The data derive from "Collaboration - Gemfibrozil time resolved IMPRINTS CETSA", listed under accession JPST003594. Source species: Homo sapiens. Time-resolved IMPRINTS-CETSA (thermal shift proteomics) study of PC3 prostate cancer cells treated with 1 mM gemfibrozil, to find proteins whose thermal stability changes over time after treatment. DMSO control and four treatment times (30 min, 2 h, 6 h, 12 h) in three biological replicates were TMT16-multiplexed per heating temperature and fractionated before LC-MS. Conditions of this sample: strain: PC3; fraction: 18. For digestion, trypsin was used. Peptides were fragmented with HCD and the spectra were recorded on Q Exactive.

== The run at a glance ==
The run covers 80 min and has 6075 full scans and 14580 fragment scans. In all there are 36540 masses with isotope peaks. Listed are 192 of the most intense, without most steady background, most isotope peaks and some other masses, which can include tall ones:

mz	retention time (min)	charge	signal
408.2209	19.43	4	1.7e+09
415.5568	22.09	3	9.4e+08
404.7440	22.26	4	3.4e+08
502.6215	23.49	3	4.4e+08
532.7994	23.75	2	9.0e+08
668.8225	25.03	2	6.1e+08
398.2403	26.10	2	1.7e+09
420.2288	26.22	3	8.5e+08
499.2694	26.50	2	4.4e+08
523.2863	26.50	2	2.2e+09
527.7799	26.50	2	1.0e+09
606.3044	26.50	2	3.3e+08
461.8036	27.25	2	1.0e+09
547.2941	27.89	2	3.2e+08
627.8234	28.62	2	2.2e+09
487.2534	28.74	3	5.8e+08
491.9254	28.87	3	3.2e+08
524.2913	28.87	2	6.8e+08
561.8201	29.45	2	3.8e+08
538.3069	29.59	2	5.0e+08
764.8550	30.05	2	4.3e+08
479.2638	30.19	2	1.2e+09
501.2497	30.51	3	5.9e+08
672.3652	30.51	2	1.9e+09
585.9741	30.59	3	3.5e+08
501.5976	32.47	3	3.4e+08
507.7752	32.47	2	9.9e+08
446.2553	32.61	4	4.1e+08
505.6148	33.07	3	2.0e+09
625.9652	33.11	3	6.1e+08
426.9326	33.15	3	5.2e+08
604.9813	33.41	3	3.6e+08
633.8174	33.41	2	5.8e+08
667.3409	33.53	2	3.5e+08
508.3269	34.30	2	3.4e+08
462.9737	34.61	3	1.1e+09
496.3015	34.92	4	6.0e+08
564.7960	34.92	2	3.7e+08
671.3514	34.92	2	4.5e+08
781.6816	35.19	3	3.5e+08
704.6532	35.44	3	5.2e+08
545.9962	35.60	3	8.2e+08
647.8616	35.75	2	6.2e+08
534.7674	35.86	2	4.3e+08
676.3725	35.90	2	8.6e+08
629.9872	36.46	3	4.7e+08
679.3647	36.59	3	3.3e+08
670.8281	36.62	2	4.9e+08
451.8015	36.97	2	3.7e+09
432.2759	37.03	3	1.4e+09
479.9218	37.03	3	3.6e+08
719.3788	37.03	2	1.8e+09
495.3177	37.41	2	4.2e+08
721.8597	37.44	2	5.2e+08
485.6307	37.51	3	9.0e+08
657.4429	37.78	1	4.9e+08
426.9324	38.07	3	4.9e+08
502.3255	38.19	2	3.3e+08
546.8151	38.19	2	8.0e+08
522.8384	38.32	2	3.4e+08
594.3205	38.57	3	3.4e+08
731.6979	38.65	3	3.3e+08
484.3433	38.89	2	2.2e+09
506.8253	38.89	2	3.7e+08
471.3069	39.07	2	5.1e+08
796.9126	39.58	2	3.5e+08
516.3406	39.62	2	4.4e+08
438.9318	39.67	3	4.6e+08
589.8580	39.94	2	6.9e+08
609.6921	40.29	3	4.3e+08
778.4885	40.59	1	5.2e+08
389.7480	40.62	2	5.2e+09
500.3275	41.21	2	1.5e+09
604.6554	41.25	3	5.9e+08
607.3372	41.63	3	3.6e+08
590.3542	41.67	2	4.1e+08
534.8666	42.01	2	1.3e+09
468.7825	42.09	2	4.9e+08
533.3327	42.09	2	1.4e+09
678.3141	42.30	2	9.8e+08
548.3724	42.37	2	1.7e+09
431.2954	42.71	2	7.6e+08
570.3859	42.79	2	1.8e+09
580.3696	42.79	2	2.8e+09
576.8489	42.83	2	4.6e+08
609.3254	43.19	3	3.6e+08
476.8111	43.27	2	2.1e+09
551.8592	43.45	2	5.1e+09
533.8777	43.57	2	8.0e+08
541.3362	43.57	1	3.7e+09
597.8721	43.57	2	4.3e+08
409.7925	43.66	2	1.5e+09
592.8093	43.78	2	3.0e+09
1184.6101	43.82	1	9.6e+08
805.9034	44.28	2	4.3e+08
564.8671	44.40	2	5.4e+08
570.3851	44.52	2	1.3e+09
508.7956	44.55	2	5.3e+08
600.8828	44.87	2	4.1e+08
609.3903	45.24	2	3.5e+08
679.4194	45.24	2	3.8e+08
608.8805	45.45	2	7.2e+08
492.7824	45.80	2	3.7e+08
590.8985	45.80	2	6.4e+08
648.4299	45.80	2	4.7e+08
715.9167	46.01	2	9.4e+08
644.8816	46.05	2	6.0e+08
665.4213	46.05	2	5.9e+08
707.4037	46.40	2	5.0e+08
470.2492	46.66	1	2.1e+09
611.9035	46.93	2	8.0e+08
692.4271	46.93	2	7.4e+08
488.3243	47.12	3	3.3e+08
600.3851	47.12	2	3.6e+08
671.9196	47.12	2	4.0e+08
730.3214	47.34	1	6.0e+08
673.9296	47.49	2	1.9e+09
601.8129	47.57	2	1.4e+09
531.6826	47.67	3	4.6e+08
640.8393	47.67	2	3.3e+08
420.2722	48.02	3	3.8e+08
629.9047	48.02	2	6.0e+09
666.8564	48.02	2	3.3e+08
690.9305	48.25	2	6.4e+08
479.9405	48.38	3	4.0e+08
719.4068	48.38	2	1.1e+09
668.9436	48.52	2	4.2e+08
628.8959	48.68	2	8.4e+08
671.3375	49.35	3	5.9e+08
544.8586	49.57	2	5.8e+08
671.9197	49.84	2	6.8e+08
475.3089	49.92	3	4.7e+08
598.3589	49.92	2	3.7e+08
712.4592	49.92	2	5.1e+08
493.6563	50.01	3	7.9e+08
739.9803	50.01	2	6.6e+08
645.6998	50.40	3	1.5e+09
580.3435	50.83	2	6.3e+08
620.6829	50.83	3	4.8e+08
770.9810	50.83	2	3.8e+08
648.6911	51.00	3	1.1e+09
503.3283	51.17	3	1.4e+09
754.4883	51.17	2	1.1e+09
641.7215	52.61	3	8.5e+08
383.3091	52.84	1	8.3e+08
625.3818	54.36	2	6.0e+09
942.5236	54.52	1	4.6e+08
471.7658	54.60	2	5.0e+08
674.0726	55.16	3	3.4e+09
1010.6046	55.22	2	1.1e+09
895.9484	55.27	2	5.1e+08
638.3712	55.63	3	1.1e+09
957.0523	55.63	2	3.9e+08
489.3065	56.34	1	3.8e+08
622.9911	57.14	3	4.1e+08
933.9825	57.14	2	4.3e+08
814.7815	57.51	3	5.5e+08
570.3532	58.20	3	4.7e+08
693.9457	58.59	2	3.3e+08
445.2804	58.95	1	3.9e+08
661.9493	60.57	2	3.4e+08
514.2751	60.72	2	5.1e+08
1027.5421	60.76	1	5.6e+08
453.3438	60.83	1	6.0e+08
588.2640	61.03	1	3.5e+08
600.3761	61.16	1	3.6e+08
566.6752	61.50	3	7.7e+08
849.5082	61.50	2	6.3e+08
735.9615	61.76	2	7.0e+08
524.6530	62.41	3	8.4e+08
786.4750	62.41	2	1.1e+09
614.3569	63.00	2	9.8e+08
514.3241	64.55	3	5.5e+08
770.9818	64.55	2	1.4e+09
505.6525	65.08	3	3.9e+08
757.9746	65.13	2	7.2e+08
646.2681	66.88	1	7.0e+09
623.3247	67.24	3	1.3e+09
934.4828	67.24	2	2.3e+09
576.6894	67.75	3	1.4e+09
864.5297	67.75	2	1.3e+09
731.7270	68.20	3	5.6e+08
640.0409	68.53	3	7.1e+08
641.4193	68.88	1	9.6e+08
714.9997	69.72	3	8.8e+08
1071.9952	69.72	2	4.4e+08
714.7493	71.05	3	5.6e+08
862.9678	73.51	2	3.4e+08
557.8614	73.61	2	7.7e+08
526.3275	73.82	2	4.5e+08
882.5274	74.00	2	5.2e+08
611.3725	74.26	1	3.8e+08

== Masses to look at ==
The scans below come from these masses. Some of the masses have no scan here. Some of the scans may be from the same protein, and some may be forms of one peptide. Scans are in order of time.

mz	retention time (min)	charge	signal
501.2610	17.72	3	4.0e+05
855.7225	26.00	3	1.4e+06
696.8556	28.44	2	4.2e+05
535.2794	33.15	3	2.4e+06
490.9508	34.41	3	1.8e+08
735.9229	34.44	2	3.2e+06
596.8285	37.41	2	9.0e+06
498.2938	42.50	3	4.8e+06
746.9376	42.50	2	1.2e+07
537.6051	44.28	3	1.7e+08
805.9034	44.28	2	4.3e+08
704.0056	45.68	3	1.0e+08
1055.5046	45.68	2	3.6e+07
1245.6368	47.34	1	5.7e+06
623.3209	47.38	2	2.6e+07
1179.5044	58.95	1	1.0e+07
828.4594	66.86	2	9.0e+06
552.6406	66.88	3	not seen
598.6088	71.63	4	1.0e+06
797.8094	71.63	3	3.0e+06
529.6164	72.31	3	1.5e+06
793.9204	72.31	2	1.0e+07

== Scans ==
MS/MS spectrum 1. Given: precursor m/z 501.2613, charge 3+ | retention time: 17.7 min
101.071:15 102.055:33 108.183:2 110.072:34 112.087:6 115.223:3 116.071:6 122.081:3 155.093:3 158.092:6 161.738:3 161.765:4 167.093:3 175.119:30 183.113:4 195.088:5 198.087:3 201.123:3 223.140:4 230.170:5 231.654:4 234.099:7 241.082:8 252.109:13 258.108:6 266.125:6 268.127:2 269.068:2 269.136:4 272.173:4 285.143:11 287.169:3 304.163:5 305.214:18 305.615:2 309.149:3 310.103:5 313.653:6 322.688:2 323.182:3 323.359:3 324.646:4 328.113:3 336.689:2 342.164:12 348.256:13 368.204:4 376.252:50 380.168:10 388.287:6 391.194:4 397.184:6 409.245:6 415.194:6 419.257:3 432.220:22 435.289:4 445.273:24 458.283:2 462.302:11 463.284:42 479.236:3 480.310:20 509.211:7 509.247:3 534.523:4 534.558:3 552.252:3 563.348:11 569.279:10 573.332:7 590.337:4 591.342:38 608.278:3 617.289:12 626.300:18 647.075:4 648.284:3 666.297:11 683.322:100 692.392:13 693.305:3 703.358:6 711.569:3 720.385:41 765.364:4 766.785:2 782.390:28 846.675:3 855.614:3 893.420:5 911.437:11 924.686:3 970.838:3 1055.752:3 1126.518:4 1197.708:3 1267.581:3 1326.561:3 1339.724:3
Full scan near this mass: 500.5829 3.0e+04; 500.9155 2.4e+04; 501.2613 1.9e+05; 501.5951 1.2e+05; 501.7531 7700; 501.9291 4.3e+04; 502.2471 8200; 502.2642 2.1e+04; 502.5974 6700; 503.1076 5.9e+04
Best hit: [+304.2071]-ASQEVGGHQER (99%)
Marked peaks: 101.071 (Imm-Q), 102.055 (Imm-E), 110.072 (Imm-H), 112.087 (Imm-R-NH3), 158.092 (y1-NH3), 167.093 (internal GH-CO), 175.119 (y1), 195.088 (internal GH), 252.109 (internal GGH), 258.108 (internal QE), 266.125 (internal HQ), 285.143 (y4^2), 304.163 (y2), 305.214 (intact tag), 313.653 (y5^2), 342.164 (y6^2), 348.256 (a1), 376.252 (b1), 380.168 (internal GGHQ), 415.194 (y3-NH3), 432.220 (y3), 435.289 (a2), 445.273 (b2-H2O), 463.284 (b2), 552.252 (y4-NH3), 563.348 (a3), 569.279 (y4), 573.332 (b3-H2O), 591.342 (b3), 626.300 (y5), 666.297 (y6-NH3), 683.322 (y6), 692.392 (a4), 703.358 (b4-NH3), 720.385 (b4), 765.364 (y7-NH3), 782.390 (y7), 893.420 (y8-H2O), 911.437 (y8), 1126.518 (y10)

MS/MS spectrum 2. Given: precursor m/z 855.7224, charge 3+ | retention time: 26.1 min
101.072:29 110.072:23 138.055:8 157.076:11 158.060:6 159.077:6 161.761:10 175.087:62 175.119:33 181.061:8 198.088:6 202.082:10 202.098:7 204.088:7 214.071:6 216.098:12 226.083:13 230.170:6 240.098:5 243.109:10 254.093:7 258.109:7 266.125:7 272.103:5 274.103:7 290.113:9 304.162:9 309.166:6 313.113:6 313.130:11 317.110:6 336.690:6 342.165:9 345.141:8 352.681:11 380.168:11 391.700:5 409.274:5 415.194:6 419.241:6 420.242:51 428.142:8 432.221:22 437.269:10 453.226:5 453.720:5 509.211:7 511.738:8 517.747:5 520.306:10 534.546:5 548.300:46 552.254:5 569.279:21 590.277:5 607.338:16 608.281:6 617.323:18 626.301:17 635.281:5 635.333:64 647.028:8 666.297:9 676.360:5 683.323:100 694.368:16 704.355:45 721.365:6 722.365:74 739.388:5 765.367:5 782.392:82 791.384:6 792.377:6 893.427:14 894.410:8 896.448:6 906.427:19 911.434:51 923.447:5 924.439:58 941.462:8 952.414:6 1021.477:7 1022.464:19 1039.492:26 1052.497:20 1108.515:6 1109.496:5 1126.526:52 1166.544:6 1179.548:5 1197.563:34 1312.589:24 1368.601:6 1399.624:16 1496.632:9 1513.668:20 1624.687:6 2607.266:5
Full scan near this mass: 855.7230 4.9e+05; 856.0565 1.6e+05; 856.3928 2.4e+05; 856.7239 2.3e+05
Against scan 1, the neutral mass is about 1063.38 Da heavier. Shared peaks include scan 1's y3, y4, y5, y6, y6^2, y7, y8 and y10.
Best hit: [+304.2071]-DQSSW[+15.9949]QNSDASQEVGGHQER (90%)
Marked peaks: 101.072 (Imm-Q), 110.072 (Imm-H), 159.077 (internal AS), 175.119 (y1), 198.088 (internal QS-H2O), 202.082 (internal NS), 216.098 (internal QS), 240.098 (internal QE-H2O), 243.109 (internal QN), 258.109 (internal QE), 266.125 (internal HQ), 272.103 (internal SW[+15.9949]-H2O), 274.103 (internal SDA), 290.113 (internal SW[+15.9949]), 304.162 (y2), 317.110 (internal NSD), 342.165 (y6^2), 345.141 (internal SQE), 380.168 (internal GGHQ), 391.700 (y7^2), 415.194 (y3-NH3), 420.242 (b1), 432.221 (y3), 511.738 (y9-NH3^2), 520.306 (a2), 548.300 (b2), 552.254 (y4-NH3), 569.279 (y4), 590.277 (y11-H2O^2), 607.338 (a3), 617.323 (b3-H2O), 626.301 (y5), 635.333 (b3), 666.297 (y6-NH3), 683.323 (y6), 694.368 (a4), 704.355 (b4-H2O), 722.365 (b4), 765.367 (y7-NH3), 782.392 (y7), 893.427 (y8-H2O), 894.410 (y8-NH3), 896.448 (a5), 906.427 (b5-H2O), 911.434 (y8), 924.439 (b5), 1021.477 (y9-H2O), 1022.464 (y9-NH3), 1039.492 (y9), 1052.497 (b6), 1108.515 (y10-H2O), 1109.496 (y10-NH3), 1126.526 (y10), 1166.544 (b7), 1179.548 (y11-H2O), 1197.563 (y11), 1312.589 (y12), 1368.601 (b9), 1399.624 (y13), 1496.632 (y14-NH3), 1513.668 (y14), 1624.687 (y15-NH3)

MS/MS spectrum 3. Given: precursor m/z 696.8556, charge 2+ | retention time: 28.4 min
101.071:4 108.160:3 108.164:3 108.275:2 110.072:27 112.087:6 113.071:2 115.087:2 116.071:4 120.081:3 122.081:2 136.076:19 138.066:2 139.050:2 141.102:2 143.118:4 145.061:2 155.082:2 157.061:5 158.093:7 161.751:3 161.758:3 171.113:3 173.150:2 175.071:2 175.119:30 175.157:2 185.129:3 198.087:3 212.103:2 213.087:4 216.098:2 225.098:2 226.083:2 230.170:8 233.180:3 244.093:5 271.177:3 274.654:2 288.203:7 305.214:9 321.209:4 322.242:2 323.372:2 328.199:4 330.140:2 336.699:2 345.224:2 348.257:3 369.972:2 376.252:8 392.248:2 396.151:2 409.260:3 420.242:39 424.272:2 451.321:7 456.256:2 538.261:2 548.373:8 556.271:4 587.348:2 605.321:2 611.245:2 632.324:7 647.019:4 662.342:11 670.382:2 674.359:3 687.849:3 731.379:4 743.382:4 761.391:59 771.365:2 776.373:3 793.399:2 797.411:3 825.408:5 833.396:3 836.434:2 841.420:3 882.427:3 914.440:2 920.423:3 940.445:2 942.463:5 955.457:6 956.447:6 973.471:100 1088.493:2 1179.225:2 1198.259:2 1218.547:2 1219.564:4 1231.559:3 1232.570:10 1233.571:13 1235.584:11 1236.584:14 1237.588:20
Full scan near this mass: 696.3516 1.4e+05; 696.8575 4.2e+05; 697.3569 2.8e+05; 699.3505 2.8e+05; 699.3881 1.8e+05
Best hit: [+304.2071]-DPDSGGSQGLR (99%)
Marked peaks: 101.071 (Imm-Q), 112.087 (Imm-R-NH3), 143.118 (internal GL-CO), 145.061 (internal SG), 158.093 (y1-NH3), 171.113 (internal GL), 175.119 (y1), 198.087 (internal SQ-H2O), 213.087 (internal PD), 216.098 (internal SQ), 271.177 (y2-NH3), 288.203 (y2), 305.214 (intact tag), 328.199 (y3-NH3), 330.140 (internal GGSQ), 345.224 (y3), 392.248 (a1), 420.242 (b1), 456.256 (y4-NH3), 632.324 (b3), 674.359 (y7), 687.849 (prec-H2O^2), 743.382 (y8-H2O), 761.391 (y8), 776.373 (b5), 833.396 (b6), 920.423 (b7), 955.457 (y10-H2O), 956.447 (y10-NH3), 973.471 (y10), 1088.493 (b9-NH3)

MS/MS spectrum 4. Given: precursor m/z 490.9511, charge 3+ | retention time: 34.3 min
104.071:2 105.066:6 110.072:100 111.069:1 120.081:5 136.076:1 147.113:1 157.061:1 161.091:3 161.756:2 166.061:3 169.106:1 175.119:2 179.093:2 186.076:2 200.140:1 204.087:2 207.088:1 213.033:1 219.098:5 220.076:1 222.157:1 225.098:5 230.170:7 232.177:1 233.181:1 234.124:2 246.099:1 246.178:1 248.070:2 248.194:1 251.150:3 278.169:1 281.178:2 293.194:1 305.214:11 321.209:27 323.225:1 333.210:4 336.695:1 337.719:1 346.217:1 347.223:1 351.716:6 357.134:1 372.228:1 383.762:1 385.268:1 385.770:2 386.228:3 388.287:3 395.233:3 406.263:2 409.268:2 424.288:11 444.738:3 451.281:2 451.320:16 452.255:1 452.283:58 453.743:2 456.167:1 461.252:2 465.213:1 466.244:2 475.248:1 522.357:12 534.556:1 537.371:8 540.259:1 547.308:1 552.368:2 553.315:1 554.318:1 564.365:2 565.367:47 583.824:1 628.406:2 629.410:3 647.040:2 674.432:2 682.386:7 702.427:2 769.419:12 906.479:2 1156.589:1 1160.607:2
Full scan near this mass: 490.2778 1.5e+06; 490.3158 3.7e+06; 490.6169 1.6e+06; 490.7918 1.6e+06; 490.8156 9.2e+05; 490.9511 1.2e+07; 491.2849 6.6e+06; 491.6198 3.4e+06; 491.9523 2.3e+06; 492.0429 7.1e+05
Best hit: [+304.2071]-FIHSC[+57.0215]AK[+304.2071] (99%)
Marked peaks: 110.072 (Imm-H), 120.081 (Imm-F), 207.088 (internal HS-H2O), 220.076 (internal SC[+57.0215]-CO), 225.098 (internal HS), 248.070 (internal SC[+57.0215]), 251.150 (internal IH), 305.214 (intact tag), 351.716 (b3^2), 386.228 (b4-H2O^2), 395.233 (b4^2), 424.288 (a1), 444.738 (y5-H2O^2), 451.320 (y1), 452.283 (b1), 453.743 (y5^2), 456.167 (internal HSC[+57.0215]A), 466.244 (b5-H2O^2), 475.248 (b5^2), 522.357 (y2), 537.371 (a2), 565.367 (b2), 674.432 (a3), 682.386 (y3), 702.427 (b3), 769.419 (y4), 906.479 (y5)

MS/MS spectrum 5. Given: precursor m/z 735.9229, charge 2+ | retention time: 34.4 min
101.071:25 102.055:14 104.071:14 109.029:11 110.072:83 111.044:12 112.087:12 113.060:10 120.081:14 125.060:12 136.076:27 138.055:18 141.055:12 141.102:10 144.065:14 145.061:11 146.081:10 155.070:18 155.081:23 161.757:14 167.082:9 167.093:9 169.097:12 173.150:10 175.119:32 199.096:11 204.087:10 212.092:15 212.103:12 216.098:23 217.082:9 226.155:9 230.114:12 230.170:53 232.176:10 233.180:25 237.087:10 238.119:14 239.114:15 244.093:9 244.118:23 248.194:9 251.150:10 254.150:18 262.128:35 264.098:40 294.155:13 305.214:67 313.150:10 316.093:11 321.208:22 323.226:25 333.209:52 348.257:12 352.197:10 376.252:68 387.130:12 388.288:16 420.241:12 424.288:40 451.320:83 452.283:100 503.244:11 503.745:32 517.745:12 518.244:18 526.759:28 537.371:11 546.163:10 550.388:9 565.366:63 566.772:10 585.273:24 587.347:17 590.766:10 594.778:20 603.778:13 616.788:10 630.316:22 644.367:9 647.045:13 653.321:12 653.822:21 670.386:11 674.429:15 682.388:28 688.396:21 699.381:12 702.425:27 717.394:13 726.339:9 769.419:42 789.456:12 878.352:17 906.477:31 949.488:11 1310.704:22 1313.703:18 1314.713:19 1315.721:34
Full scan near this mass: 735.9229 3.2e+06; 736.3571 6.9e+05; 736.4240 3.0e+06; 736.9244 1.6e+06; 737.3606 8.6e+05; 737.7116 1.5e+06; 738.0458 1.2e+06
The same neutral mass as scan 4, at another charge and at about the same time. Shared peaks include that scan's b1, b2, b3, y1, y3, y4 and y5.
Best hit: [+304.2071]-FIHSC[+57.0215]AK[+304.2071] (99%)
Marked peaks: 110.072 (Imm-H), 120.081 (Imm-F), 305.214 (intact tag), 424.288 (a1), 451.320 (y1), 452.283 (b1), 537.371 (a2), 565.366 (b2), 674.429 (a3), 682.388 (y3), 702.425 (b3), 769.419 (y4), 789.456 (b4), 906.477 (y5), 949.488 (b5)

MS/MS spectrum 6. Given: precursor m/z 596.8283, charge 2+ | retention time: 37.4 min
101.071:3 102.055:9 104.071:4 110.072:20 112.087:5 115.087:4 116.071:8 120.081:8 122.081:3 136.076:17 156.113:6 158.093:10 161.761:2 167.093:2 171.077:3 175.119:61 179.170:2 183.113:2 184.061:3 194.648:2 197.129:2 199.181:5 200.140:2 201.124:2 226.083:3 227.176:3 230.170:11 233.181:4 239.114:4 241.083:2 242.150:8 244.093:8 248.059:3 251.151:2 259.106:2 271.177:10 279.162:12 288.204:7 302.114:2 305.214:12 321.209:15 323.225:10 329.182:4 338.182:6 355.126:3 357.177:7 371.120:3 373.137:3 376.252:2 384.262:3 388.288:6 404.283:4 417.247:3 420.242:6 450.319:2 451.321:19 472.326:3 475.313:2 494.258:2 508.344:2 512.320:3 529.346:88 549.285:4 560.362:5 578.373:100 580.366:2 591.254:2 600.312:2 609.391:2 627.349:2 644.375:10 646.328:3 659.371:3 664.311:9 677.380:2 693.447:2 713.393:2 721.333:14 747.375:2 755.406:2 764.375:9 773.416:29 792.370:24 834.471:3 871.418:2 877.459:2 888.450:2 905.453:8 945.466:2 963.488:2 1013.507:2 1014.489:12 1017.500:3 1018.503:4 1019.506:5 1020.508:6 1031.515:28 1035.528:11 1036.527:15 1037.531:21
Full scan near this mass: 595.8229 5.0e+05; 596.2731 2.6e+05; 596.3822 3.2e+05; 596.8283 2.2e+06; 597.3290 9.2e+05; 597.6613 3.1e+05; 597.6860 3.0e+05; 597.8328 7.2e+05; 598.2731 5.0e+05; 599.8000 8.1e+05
Best hit: [+304.2071]-DEN[+0.9840]GALIR (99%)
Marked peaks: 102.055 (Imm-E), 112.087 (Imm-R-NH3), 158.093 (y1-NH3), 175.119 (y1), 242.150 (internal GAL), 244.093 (internal N[+0.9840]GA), 271.177 (y2-NH3), 288.204 (y2), 305.214 (intact tag), 357.177 (internal N[+0.9840]GAL), 373.137 (internal EN[+0.9840]GA), 384.262 (y3-NH3), 420.242 (b1), 472.326 (y4), 512.320 (y5-NH3), 529.346 (y5), 549.285 (b2), 627.349 (y6-NH3), 644.375 (y6), 664.311 (b3), 721.333 (b4), 755.406 (y7-H2O), 764.375 (a5), 773.416 (y7), 792.370 (b5), 877.459 (a6), 905.453 (b6)

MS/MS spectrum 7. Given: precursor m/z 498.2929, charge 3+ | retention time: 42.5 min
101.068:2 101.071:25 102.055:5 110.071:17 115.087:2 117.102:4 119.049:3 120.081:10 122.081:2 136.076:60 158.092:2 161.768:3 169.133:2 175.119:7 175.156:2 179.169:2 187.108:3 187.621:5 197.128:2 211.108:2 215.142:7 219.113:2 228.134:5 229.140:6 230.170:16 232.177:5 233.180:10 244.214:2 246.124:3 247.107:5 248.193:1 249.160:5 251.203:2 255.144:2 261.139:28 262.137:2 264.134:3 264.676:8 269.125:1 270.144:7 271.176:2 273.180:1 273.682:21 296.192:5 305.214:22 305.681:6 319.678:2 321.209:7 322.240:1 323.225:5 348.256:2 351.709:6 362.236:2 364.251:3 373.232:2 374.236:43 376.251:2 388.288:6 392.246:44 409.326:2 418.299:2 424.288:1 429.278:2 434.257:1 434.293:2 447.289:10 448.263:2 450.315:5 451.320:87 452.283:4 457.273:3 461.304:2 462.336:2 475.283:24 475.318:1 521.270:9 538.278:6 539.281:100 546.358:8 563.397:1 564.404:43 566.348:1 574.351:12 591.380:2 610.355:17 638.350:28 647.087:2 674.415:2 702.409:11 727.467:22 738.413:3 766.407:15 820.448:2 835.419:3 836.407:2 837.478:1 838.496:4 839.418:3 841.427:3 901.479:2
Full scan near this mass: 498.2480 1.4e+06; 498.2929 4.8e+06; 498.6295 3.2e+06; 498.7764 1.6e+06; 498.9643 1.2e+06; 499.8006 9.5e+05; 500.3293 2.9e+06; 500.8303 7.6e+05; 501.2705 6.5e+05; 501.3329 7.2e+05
Best hit: [+304.2071]-SM[+15.9949]VQYLK[+304.2071] (99%)
Marked peaks: 101.071 (Imm-Q), 136.076 (Imm-Y), 228.134 (internal VQ), 305.214 (intact tag), 364.251 (a1), 392.246 (b1), 434.293 (y1-NH3), 451.320 (y1), 475.283 (b2-CH4SO), 521.270 (b2-H2O), 539.281 (b2), 564.404 (y2), 574.351 (b3-CH4SO), 610.355 (a3), 638.350 (b3), 702.409 (b4-CH4SO), 727.467 (y3), 738.413 (a4), 766.407 (b4), 838.496 (y4-NH3)

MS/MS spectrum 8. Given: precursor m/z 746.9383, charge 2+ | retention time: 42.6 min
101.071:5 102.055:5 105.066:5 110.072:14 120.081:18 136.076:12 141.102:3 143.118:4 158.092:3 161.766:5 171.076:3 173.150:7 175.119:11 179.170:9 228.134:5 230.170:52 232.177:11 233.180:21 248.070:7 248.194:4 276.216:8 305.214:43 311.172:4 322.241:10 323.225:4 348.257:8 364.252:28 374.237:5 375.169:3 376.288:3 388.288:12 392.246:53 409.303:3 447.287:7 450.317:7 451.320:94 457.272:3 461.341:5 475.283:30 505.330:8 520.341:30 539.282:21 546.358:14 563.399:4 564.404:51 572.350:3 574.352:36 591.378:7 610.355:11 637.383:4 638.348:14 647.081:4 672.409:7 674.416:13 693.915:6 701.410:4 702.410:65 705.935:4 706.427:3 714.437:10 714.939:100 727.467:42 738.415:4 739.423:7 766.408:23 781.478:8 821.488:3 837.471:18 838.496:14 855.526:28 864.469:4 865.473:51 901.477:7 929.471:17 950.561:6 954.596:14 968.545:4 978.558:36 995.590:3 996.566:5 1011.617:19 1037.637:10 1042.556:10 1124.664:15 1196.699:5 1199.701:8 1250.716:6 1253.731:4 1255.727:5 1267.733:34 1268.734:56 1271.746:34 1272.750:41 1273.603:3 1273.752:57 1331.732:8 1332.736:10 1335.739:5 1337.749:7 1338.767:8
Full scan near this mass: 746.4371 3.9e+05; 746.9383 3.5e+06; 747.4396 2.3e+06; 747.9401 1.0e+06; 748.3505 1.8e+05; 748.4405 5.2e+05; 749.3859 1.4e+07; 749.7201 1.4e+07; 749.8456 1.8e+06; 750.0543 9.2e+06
Same neutral mass as scan 7, in a different charge state and at about the same time. The peaks in common include scan 7's b1, b2, b3, b4, y1, y2 and y3.
Best hit: [+304.2071]-SM[+15.9949]VQYLK[+304.2071] (99%)
Marked peaks: 101.071 (Imm-Q), 136.076 (Imm-Y), 305.214 (intact tag), 364.252 (a1), 375.169 (internal M[+15.9949]VQ), 392.246 (b1), 451.320 (y1), 475.283 (b2-CH4SO), 539.282 (b2), 564.404 (y2), 574.352 (b3-CH4SO), 610.355 (a3), 638.348 (b3), 702.410 (b4-CH4SO), 714.939 (prec-CH4SO^2), 727.467 (y3), 738.415 (a4), 766.408 (b4), 838.496 (y4-NH3), 855.526 (y4), 865.473 (b5-CH4SO), 901.477 (a5), 929.471 (b5), 954.596 (y5), 978.558 (b6-CH4SO), 1037.637 (y6-CH4SO), 1042.556 (b6)

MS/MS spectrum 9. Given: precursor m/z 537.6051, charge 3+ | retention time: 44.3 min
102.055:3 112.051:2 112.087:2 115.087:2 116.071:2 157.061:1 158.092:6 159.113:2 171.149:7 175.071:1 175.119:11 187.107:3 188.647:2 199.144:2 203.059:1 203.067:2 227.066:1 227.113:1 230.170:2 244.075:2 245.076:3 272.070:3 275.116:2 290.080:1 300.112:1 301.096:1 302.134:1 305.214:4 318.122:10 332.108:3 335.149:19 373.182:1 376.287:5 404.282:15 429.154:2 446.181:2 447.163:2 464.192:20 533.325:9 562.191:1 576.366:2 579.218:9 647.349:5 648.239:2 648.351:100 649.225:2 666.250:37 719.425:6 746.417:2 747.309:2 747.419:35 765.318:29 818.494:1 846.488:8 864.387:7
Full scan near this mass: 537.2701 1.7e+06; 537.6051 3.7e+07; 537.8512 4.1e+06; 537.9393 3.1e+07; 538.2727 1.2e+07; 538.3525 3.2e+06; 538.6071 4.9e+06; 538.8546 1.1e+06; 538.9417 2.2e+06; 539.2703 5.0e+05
Best hit: [+304.2071]-VEDVVVSDEC[+57.0215]R (99%)
Marked peaks: 102.055 (Imm-E), 112.087 (Imm-R-NH3), 158.092 (y1-NH3), 159.113 (internal VS-CO), 171.149 (internal VV-CO), 175.071 (internal SD-CO), 175.119 (y1), 187.107 (internal VS), 199.144 (internal VV), 203.067 (internal SD), 227.066 (internal ED-H2O), 245.076 (internal ED), 272.070 (internal EC[+57.0215]-H2O), 290.080 (internal EC[+57.0215]), 302.134 (internal VSD), 305.214 (intact tag), 318.122 (y2-NH3), 332.108 (internal SDE), 335.149 (y2), 376.287 (a1), 404.282 (b1), 446.181 (y3-H2O), 447.163 (y3-NH3), 464.192 (y3), 533.325 (b2), 562.191 (y4-NH3), 579.218 (y4), 648.239 (y5-H2O), 648.351 (b3), 649.225 (y5-NH3), 666.250 (y5), 719.425 (a4), 747.309 (y6-H2O), 747.419 (b4), 765.318 (y6), 818.494 (a5), 846.488 (b5), 864.387 (y7)

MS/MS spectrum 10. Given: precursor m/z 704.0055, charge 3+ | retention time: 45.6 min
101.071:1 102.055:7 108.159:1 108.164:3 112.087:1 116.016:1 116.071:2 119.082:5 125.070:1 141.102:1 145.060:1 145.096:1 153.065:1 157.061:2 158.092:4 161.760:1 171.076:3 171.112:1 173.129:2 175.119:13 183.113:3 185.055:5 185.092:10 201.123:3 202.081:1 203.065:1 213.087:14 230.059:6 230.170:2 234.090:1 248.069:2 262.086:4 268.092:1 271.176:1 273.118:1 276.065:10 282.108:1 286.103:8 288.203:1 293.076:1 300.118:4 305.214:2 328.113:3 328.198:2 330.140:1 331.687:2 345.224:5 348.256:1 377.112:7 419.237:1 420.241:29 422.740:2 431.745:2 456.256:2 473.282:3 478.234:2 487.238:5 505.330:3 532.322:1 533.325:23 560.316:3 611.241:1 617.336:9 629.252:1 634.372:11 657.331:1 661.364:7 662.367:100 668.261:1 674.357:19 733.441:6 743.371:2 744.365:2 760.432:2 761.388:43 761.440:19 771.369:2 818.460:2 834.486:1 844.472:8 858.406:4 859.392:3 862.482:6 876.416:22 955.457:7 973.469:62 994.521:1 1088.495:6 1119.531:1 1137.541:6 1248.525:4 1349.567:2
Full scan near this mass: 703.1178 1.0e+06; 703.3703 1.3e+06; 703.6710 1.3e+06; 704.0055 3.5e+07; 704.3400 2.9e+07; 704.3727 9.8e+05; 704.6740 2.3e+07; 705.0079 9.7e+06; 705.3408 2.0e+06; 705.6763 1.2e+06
Relative to scan 3, the neutral mass is about 717.30 Da heavier. Recurring here: that scan's b1, y1, y2, y3, y7, y8 and y10.
Best hit: [+304.2071]-DLEVTC[+57.0215]DPDSGGSQGLR (99%)
Marked peaks: 101.071 (Imm-Q), 102.055 (Imm-E), 112.087 (Imm-R-NH3), 145.060 (internal SG), 158.092 (y1-NH3), 171.112 (internal GL), 173.129 (internal VT-CO), 175.119 (y1), 183.113 (internal VT-H2O), 185.055 (internal DS-H2O), 185.092 (internal DP-CO), 201.123 (internal VT), 202.081 (internal SGG), 203.065 (internal DS), 213.087 (internal DP), 234.090 (internal TC[+57.0215]-CO), 248.069 (internal C[+57.0215]D-CO), 262.086 (internal TC[+57.0215]), 271.176 (y2-NH3), 273.118 (internal GSQ), 276.065 (internal C[+57.0215]D), 282.108 (internal PDS-H2O), 288.203 (y2), 300.118 (internal PDS), 305.214 (intact tag), 328.113 (internal DPD), 328.198 (y3-NH3), 330.140 (internal GGSQ), 345.224 (y3), 377.112 (internal TC[+57.0215]D), 420.241 (b1), 456.256 (y4-NH3), 473.282 (y4), 478.234 (y10-H2O^2), 487.238 (y10^2), 505.330 (a2), 533.325 (b2), 560.316 (y5), 617.336 (y6), 634.372 (a3), 657.331 (y7-NH3), 662.367 (b3), 674.357 (y7), 733.441 (a4), 744.365 (y8-NH3), 761.388 (y8), 761.440 (b4), 834.486 (a5), 844.472 (b5-H2O), 858.406 (y9-H2O), 859.392 (y9-NH3), 862.482 (b5), 876.416 (y9), 955.457 (y10-H2O), 973.469 (y10), 1088.495 (y11), 1119.531 (b7-H2O), 1137.541 (b7), 1248.525 (y12), 1349.567 (y13)

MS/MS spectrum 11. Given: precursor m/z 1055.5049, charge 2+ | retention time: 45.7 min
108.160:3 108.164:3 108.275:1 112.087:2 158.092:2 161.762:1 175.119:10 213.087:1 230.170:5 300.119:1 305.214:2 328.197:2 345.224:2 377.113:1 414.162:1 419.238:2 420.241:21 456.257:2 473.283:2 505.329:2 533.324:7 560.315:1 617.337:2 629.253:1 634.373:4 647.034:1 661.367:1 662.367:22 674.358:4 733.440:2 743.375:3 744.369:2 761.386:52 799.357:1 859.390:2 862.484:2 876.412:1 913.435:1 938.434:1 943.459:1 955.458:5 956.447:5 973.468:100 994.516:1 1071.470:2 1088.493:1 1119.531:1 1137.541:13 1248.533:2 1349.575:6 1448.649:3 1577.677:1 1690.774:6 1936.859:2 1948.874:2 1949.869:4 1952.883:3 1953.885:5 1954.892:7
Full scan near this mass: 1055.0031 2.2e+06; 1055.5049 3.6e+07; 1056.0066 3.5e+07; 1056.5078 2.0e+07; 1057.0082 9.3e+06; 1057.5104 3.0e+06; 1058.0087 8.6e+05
Same neutral mass as scan 10, at another charge and at about the same time. The peaks in common include scan 10's y6, y7, y8, y9, y10, y11, y12 and y13.
Best hit: [+304.2071]-DLEVTC[+57.0215]DPDSGGSQGLR (99%)
Marked peaks: 112.087 (Imm-R-NH3), 158.092 (y1-NH3), 175.119 (y1), 213.087 (internal DP), 300.119 (internal PDS), 305.214 (intact tag), 328.197 (y3-NH3), 345.224 (y3), 377.113 (internal TC[+57.0215]D), 414.162 (internal PDSGG), 420.241 (b1), 456.257 (y4-NH3), 473.283 (y4), 505.329 (a2), 533.324 (b2), 560.315 (y5), 617.337 (y6), 634.373 (a3), 662.367 (b3), 674.358 (y7), 743.375 (y8-H2O), 744.369 (y8-NH3), 761.386 (y8), 859.390 (y9-NH3), 862.484 (b5), 876.412 (y9), 955.458 (y10-H2O), 956.447 (y10-NH3), 973.468 (y10), 1071.470 (y11-NH3), 1088.493 (y11), 1119.531 (b7-H2O), 1137.541 (b7), 1248.533 (y12), 1349.575 (y13), 1448.649 (y14), 1577.677 (y15), 1690.774 (y16)

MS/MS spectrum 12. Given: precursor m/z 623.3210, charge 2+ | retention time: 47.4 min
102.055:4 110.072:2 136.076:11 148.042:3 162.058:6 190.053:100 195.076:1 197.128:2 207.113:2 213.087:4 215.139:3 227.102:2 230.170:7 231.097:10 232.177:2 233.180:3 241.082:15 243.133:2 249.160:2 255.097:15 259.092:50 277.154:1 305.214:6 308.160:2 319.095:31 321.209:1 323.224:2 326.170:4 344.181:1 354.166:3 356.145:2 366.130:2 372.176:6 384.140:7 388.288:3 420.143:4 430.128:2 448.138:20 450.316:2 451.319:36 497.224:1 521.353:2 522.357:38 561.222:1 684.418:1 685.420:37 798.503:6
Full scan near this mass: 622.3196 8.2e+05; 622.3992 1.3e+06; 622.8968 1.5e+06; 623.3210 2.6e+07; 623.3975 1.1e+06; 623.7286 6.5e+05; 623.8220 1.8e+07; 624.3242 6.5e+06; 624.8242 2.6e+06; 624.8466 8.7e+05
Best hit: [+42.0106]-M[+15.9949]EEIYAK[+304.2071] (99%)
Marked peaks: 102.055 (Imm-E), 136.076 (Imm-Y), 162.058 (a1), 190.053 (b1), 215.139 (internal EI-CO), 231.097 (internal EE-CO), 241.082 (internal EE-H2O), 243.133 (internal EI), 249.160 (internal IY-CO), 255.097 (b2-CH4SO), 259.092 (internal EE), 277.154 (internal IY), 305.214 (intact tag), 319.095 (b2), 354.166 (internal EEI-H2O), 372.176 (internal EEI), 384.140 (b3-CH4SO), 420.143 (a3), 430.128 (b3-H2O), 448.138 (b3), 451.319 (y1), 497.224 (b4-CH4SO), 522.357 (y2), 561.222 (b4), 685.420 (y3), 798.503 (y4)

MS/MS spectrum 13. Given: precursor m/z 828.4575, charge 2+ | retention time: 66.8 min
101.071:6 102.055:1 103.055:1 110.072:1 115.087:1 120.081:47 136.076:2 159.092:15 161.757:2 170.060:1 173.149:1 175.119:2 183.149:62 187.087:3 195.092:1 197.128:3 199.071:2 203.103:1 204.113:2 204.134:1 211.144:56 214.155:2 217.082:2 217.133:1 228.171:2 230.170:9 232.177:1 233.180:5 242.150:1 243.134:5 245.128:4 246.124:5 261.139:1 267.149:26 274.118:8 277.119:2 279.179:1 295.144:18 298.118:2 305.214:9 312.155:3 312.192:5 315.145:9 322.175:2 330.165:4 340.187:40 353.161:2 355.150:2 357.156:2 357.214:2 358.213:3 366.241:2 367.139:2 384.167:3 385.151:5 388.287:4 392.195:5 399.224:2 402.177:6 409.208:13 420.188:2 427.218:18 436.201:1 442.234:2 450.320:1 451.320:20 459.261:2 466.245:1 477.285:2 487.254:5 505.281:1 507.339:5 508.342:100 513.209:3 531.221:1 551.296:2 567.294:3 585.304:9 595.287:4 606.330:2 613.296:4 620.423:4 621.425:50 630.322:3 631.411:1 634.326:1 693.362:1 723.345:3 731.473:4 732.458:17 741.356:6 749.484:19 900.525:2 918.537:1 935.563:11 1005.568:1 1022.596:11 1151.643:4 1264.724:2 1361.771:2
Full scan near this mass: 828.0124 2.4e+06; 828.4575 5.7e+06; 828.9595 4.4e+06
Best hit: FFPLESWQIGK[+304.2071] (99%)
Marked peaks: 101.071 (Imm-Q), 102.055 (Imm-E), 120.081 (Imm-F), 159.092 (Imm-W), 183.149 (internal PL-CO), 199.071 (internal ES-H2O), 211.144 (internal PL), 214.155 (internal QI-CO), 217.082 (internal ES), 217.133 (internal FP-CO), 242.150 (internal QI), 243.134 (internal LE), 245.128 (internal FP), 246.124 (internal SW-CO), 267.149 (a2), 274.118 (internal SW), 295.144 (b2), 305.214 (intact tag), 312.155 (internal LES-H2O), 315.145 (internal WQ), 322.175 (internal PLE-H2O), 330.165 (internal LES), 340.187 (internal PLE), 358.213 (internal FPL), 384.167 (internal SWQ-H2O), 392.195 (b3), 402.177 (internal SWQ), 427.218 (internal PLES), 451.320 (y1), 477.285 (a4), 487.254 (internal FPLE), 505.281 (b4), 508.342 (y2), 531.221 (internal ESWQ), 606.330 (a5), 613.296 (internal PLESW), 621.425 (y3), 634.326 (b5), 731.473 (y4-H2O), 732.458 (y4-NH3), 741.356 (internal PLESWQ), 749.484 (y4), 918.537 (y5-NH3), 935.563 (y5), 1005.568 (y6-NH3), 1022.596 (y6), 1151.643 (y7), 1264.724 (y8), 1361.771 (y9)

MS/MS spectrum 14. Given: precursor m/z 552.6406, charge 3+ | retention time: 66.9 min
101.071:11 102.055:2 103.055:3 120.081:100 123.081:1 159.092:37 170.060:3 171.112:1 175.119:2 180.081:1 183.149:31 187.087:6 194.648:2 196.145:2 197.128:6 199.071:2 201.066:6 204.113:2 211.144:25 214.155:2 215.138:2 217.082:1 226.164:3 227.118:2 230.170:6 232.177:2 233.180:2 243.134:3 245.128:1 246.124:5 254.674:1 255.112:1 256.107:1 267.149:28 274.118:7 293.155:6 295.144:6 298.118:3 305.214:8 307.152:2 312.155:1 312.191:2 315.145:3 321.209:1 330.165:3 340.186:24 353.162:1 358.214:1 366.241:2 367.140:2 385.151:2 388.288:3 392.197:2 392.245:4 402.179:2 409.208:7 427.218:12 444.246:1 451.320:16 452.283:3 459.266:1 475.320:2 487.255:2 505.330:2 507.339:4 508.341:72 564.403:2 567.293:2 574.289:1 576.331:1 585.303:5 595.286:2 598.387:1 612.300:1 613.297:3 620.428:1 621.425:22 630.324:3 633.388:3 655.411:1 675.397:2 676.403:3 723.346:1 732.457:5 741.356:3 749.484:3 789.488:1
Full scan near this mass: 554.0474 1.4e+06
Same neutral mass as scan 13, in a different charge state and at about the same time. Shared peaks include that scan's b2, b3, y1, y2, y3 and y4.
Best hit: FFPLESWQIGK[+304.2071] (99%)
Marked peaks: 101.071 (Imm-Q), 102.055 (Imm-E), 120.081 (Imm-F), 159.092 (Imm-W), 171.112 (internal IG), 183.149 (internal PL-CO), 199.071 (internal ES-H2O), 211.144 (internal PL), 215.138 (internal LE-CO), 217.082 (internal ES), 226.164 (y1^2), 243.134 (internal LE), 245.128 (internal FP), 246.124 (internal SW-CO), 254.674 (y2^2), 256.107 (internal SW-H2O), 267.149 (a2), 274.118 (internal SW), 295.144 (b2), 305.214 (intact tag), 312.155 (internal LES-H2O), 315.145 (internal WQ), 330.165 (internal LES), 340.186 (internal PLE), 358.214 (internal FPL), 392.197 (b3), 402.179 (internal SWQ), 427.218 (internal PLES), 451.320 (y1), 487.255 (internal FPLE), 508.341 (y2), 613.297 (internal PLESW), 621.425 (y3), 732.457 (y4-NH3), 741.356 (internal PLESWQ), 749.484 (y4)

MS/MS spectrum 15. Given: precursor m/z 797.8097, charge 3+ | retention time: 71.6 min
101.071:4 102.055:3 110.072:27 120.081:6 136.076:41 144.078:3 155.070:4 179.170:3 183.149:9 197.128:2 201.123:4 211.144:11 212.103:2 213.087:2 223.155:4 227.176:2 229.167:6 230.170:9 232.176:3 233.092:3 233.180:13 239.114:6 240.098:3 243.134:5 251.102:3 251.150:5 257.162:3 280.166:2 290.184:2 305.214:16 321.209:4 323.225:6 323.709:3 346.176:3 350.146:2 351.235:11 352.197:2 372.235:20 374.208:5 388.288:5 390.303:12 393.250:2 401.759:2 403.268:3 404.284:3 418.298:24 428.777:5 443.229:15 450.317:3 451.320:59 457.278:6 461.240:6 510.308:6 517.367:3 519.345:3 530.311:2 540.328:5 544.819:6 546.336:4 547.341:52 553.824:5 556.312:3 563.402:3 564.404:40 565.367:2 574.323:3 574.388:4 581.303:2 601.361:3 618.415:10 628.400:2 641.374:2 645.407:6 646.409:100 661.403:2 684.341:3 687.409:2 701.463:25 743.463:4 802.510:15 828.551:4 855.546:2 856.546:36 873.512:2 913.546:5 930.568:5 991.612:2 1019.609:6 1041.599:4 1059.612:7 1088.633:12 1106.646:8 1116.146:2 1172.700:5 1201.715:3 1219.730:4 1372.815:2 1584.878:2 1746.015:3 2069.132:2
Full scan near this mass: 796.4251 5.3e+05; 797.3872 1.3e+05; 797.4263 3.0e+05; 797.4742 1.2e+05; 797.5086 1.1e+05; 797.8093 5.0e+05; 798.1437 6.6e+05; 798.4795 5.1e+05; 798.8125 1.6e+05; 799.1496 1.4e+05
Best hit: [+304.2071]-IEVPLYSLLEQTHLK[+304.2071] (99%)
Marked peaks: 101.071 (Imm-Q), 102.055 (Imm-E), 110.072 (Imm-H), 136.076 (Imm-Y), 183.149 (internal PL-CO), 197.128 (internal VP), 201.123 (internal SL), 211.144 (internal PL), 223.155 (internal HL-CO), 227.176 (internal LL), 233.092 (internal YS-H2O), 239.114 (internal TH), 243.134 (internal LE), 251.102 (internal YS), 251.150 (internal HL), 305.214 (intact tag), 351.235 (y3^2), 352.197 (internal THL), 374.208 (internal PLY), 390.303 (a1), 393.250 (y4-NH3^2), 401.759 (y4^2), 418.298 (b1), 451.320 (y1), 457.278 (y5-NH3^2), 461.240 (internal PLYS), 519.345 (a2), 530.311 (y6^2), 547.341 (b2), 564.404 (y2), 574.323 (internal PLYSL), 618.415 (a3), 628.400 (b3-H2O), 646.409 (b3), 687.409 (internal PLYSLL), 701.463 (y3), 743.463 (b4), 802.510 (y4), 828.551 (a5), 856.546 (b5), 873.512 (y12^2), 913.546 (y5-NH3), 930.568 (y5), 991.612 (a6), 1019.609 (b6), 1041.599 (y6-H2O), 1059.612 (y6), 1088.633 (b7-H2O), 1106.646 (b7), 1172.700 (y7), 1201.715 (b8-H2O), 1219.730 (b8), 1372.815 (y9), 1746.015 (y12)

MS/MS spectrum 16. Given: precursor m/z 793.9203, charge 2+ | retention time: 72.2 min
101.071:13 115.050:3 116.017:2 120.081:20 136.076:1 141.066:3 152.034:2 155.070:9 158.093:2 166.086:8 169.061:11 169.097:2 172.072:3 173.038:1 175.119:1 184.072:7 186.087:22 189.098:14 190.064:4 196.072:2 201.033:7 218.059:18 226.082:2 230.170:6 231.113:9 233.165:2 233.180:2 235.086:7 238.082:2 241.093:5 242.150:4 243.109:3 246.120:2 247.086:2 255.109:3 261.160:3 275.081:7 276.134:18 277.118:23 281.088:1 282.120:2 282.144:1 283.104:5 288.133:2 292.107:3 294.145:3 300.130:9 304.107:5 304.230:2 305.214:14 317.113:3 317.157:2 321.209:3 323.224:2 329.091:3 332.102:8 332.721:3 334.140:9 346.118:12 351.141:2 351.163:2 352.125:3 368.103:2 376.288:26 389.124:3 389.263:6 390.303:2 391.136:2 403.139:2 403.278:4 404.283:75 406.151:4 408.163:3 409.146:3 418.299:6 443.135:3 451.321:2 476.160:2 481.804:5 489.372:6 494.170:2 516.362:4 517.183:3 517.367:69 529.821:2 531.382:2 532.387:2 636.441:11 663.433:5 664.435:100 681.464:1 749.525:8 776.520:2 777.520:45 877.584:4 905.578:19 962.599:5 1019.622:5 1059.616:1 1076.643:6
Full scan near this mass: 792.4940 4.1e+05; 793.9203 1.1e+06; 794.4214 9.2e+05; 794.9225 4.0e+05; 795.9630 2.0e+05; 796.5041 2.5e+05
Best hit: [+304.2071]-VIFLQGGGC[+57.0215]GQF (99%)
Marked peaks: 101.071 (Imm-Q), 115.050 (internal GG), 120.081 (Imm-F), 158.093 (internal QG-CO), 166.086 (y1), 172.072 (internal GGG), 186.087 (internal QG), 190.064 (internal GC[+57.0215]-CO), 218.059 (internal GC[+57.0215]), 233.165 (internal IF-CO), 242.150 (internal LQ), 243.109 (internal QGG), 261.160 (internal IF), 275.081 (internal GGC[+57.0215]), 276.134 (y2-H2O), 277.118 (y2-NH3), 294.145 (y2), 300.130 (internal QGGG), 305.214 (intact tag), 332.102 (internal GGGC[+57.0215]), 334.140 (y3-NH3), 346.118 (internal C[+57.0215]GQ), 351.163 (y3), 376.288 (a1), 403.139 (internal GC[+57.0215]GQ), 404.283 (b1), 489.372 (a2), 494.170 (y4-NH3), 517.367 (b2), 636.441 (a3), 664.435 (b3), 749.525 (a4), 777.520 (b4), 877.584 (a5), 905.578 (b5), 962.599 (b6), 1019.622 (b7), 1059.616 (b8-NH3), 1076.643 (b8)

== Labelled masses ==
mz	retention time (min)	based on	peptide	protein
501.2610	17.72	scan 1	[+304.2071]-ASQEVGGHQER	TNKS1BP1
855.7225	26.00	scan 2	[+304.2071]-DQSSW[+15.9949]QNSDASQEVGGHQER	TNKS1BP1
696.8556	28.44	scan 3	[+304.2071]-DPDSGGSQGLR	TNKS1BP1
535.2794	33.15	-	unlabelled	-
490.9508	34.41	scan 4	[+304.2071]-FIHSC[+57.0215]AK[+304.2071]	GNPNAT1
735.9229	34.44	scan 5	[+304.2071]-FIHSC[+57.0215]AK[+304.2071]	GNPNAT1
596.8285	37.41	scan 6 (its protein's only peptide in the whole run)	[+304.2071]-DEN[+0.9840]GALIR	PPP1R12A (or a close relative) (rests on one peptide)
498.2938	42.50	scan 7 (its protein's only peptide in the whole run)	[+304.2071]-SM[+15.9949]VQYLK[+304.2071]	IAH1 (rests on one peptide)
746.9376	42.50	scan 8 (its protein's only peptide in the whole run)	[+304.2071]-SM[+15.9949]VQYLK[+304.2071]	IAH1 (rests on one peptide)
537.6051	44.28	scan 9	[+304.2071]-VEDVVVSDEC[+57.0215]R	GNPNAT1
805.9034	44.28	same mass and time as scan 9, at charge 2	[+304.2071]-VEDVVVSDEC[+57.0215]R	GNPNAT1
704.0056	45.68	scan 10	[+304.2071]-DLEVTC[+57.0215]DPDSGGSQGLR	TNKS1BP1
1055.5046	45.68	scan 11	[+304.2071]-DLEVTC[+57.0215]DPDSGGSQGLR	TNKS1BP1
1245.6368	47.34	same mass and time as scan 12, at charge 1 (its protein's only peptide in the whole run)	[+42.0106]-M[+15.9949]EEIYAK[+304.2071]	NUP43 (rests on one peptide)
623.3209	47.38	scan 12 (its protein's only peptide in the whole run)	[+42.0106]-M[+15.9949]EEIYAK[+304.2071]	NUP43 (rests on one peptide)
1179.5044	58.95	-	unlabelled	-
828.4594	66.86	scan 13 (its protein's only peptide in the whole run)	FFPLESWQIGK[+304.2071]	DDT (rests on one peptide)
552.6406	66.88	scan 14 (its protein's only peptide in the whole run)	FFPLESWQIGK[+304.2071]	DDT (rests on one peptide)
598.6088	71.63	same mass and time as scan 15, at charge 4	[+304.2071]-IEVPLYSLLEQTHLK[+304.2071]	HSPH1
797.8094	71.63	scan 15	[+304.2071]-IEVPLYSLLEQTHLK[+304.2071]	HSPH1
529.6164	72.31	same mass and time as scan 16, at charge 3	[+304.2071]-VIFLQGGGC[+57.0215]GQF	PSAT1
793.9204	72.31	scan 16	[+304.2071]-VIFLQGGGC[+57.0215]GQF	PSAT1

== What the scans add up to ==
- Scans 1, 2, 3, 10 and 11: 4 peptides of 182 kDa tankyrase-1-binding protein (TNKS1BP1, Q9C0C2). These scans cover residues 1044-1063 and 1319-1335 of its 1729 residues.
- Scans 4, 5 and 9: 2 peptides of Glucosamine 6-phosphate N-acetyltransferase (GNPNAT1, Q96EK6). These scans cover residues 109-115 and 119-129 of its 184 residues.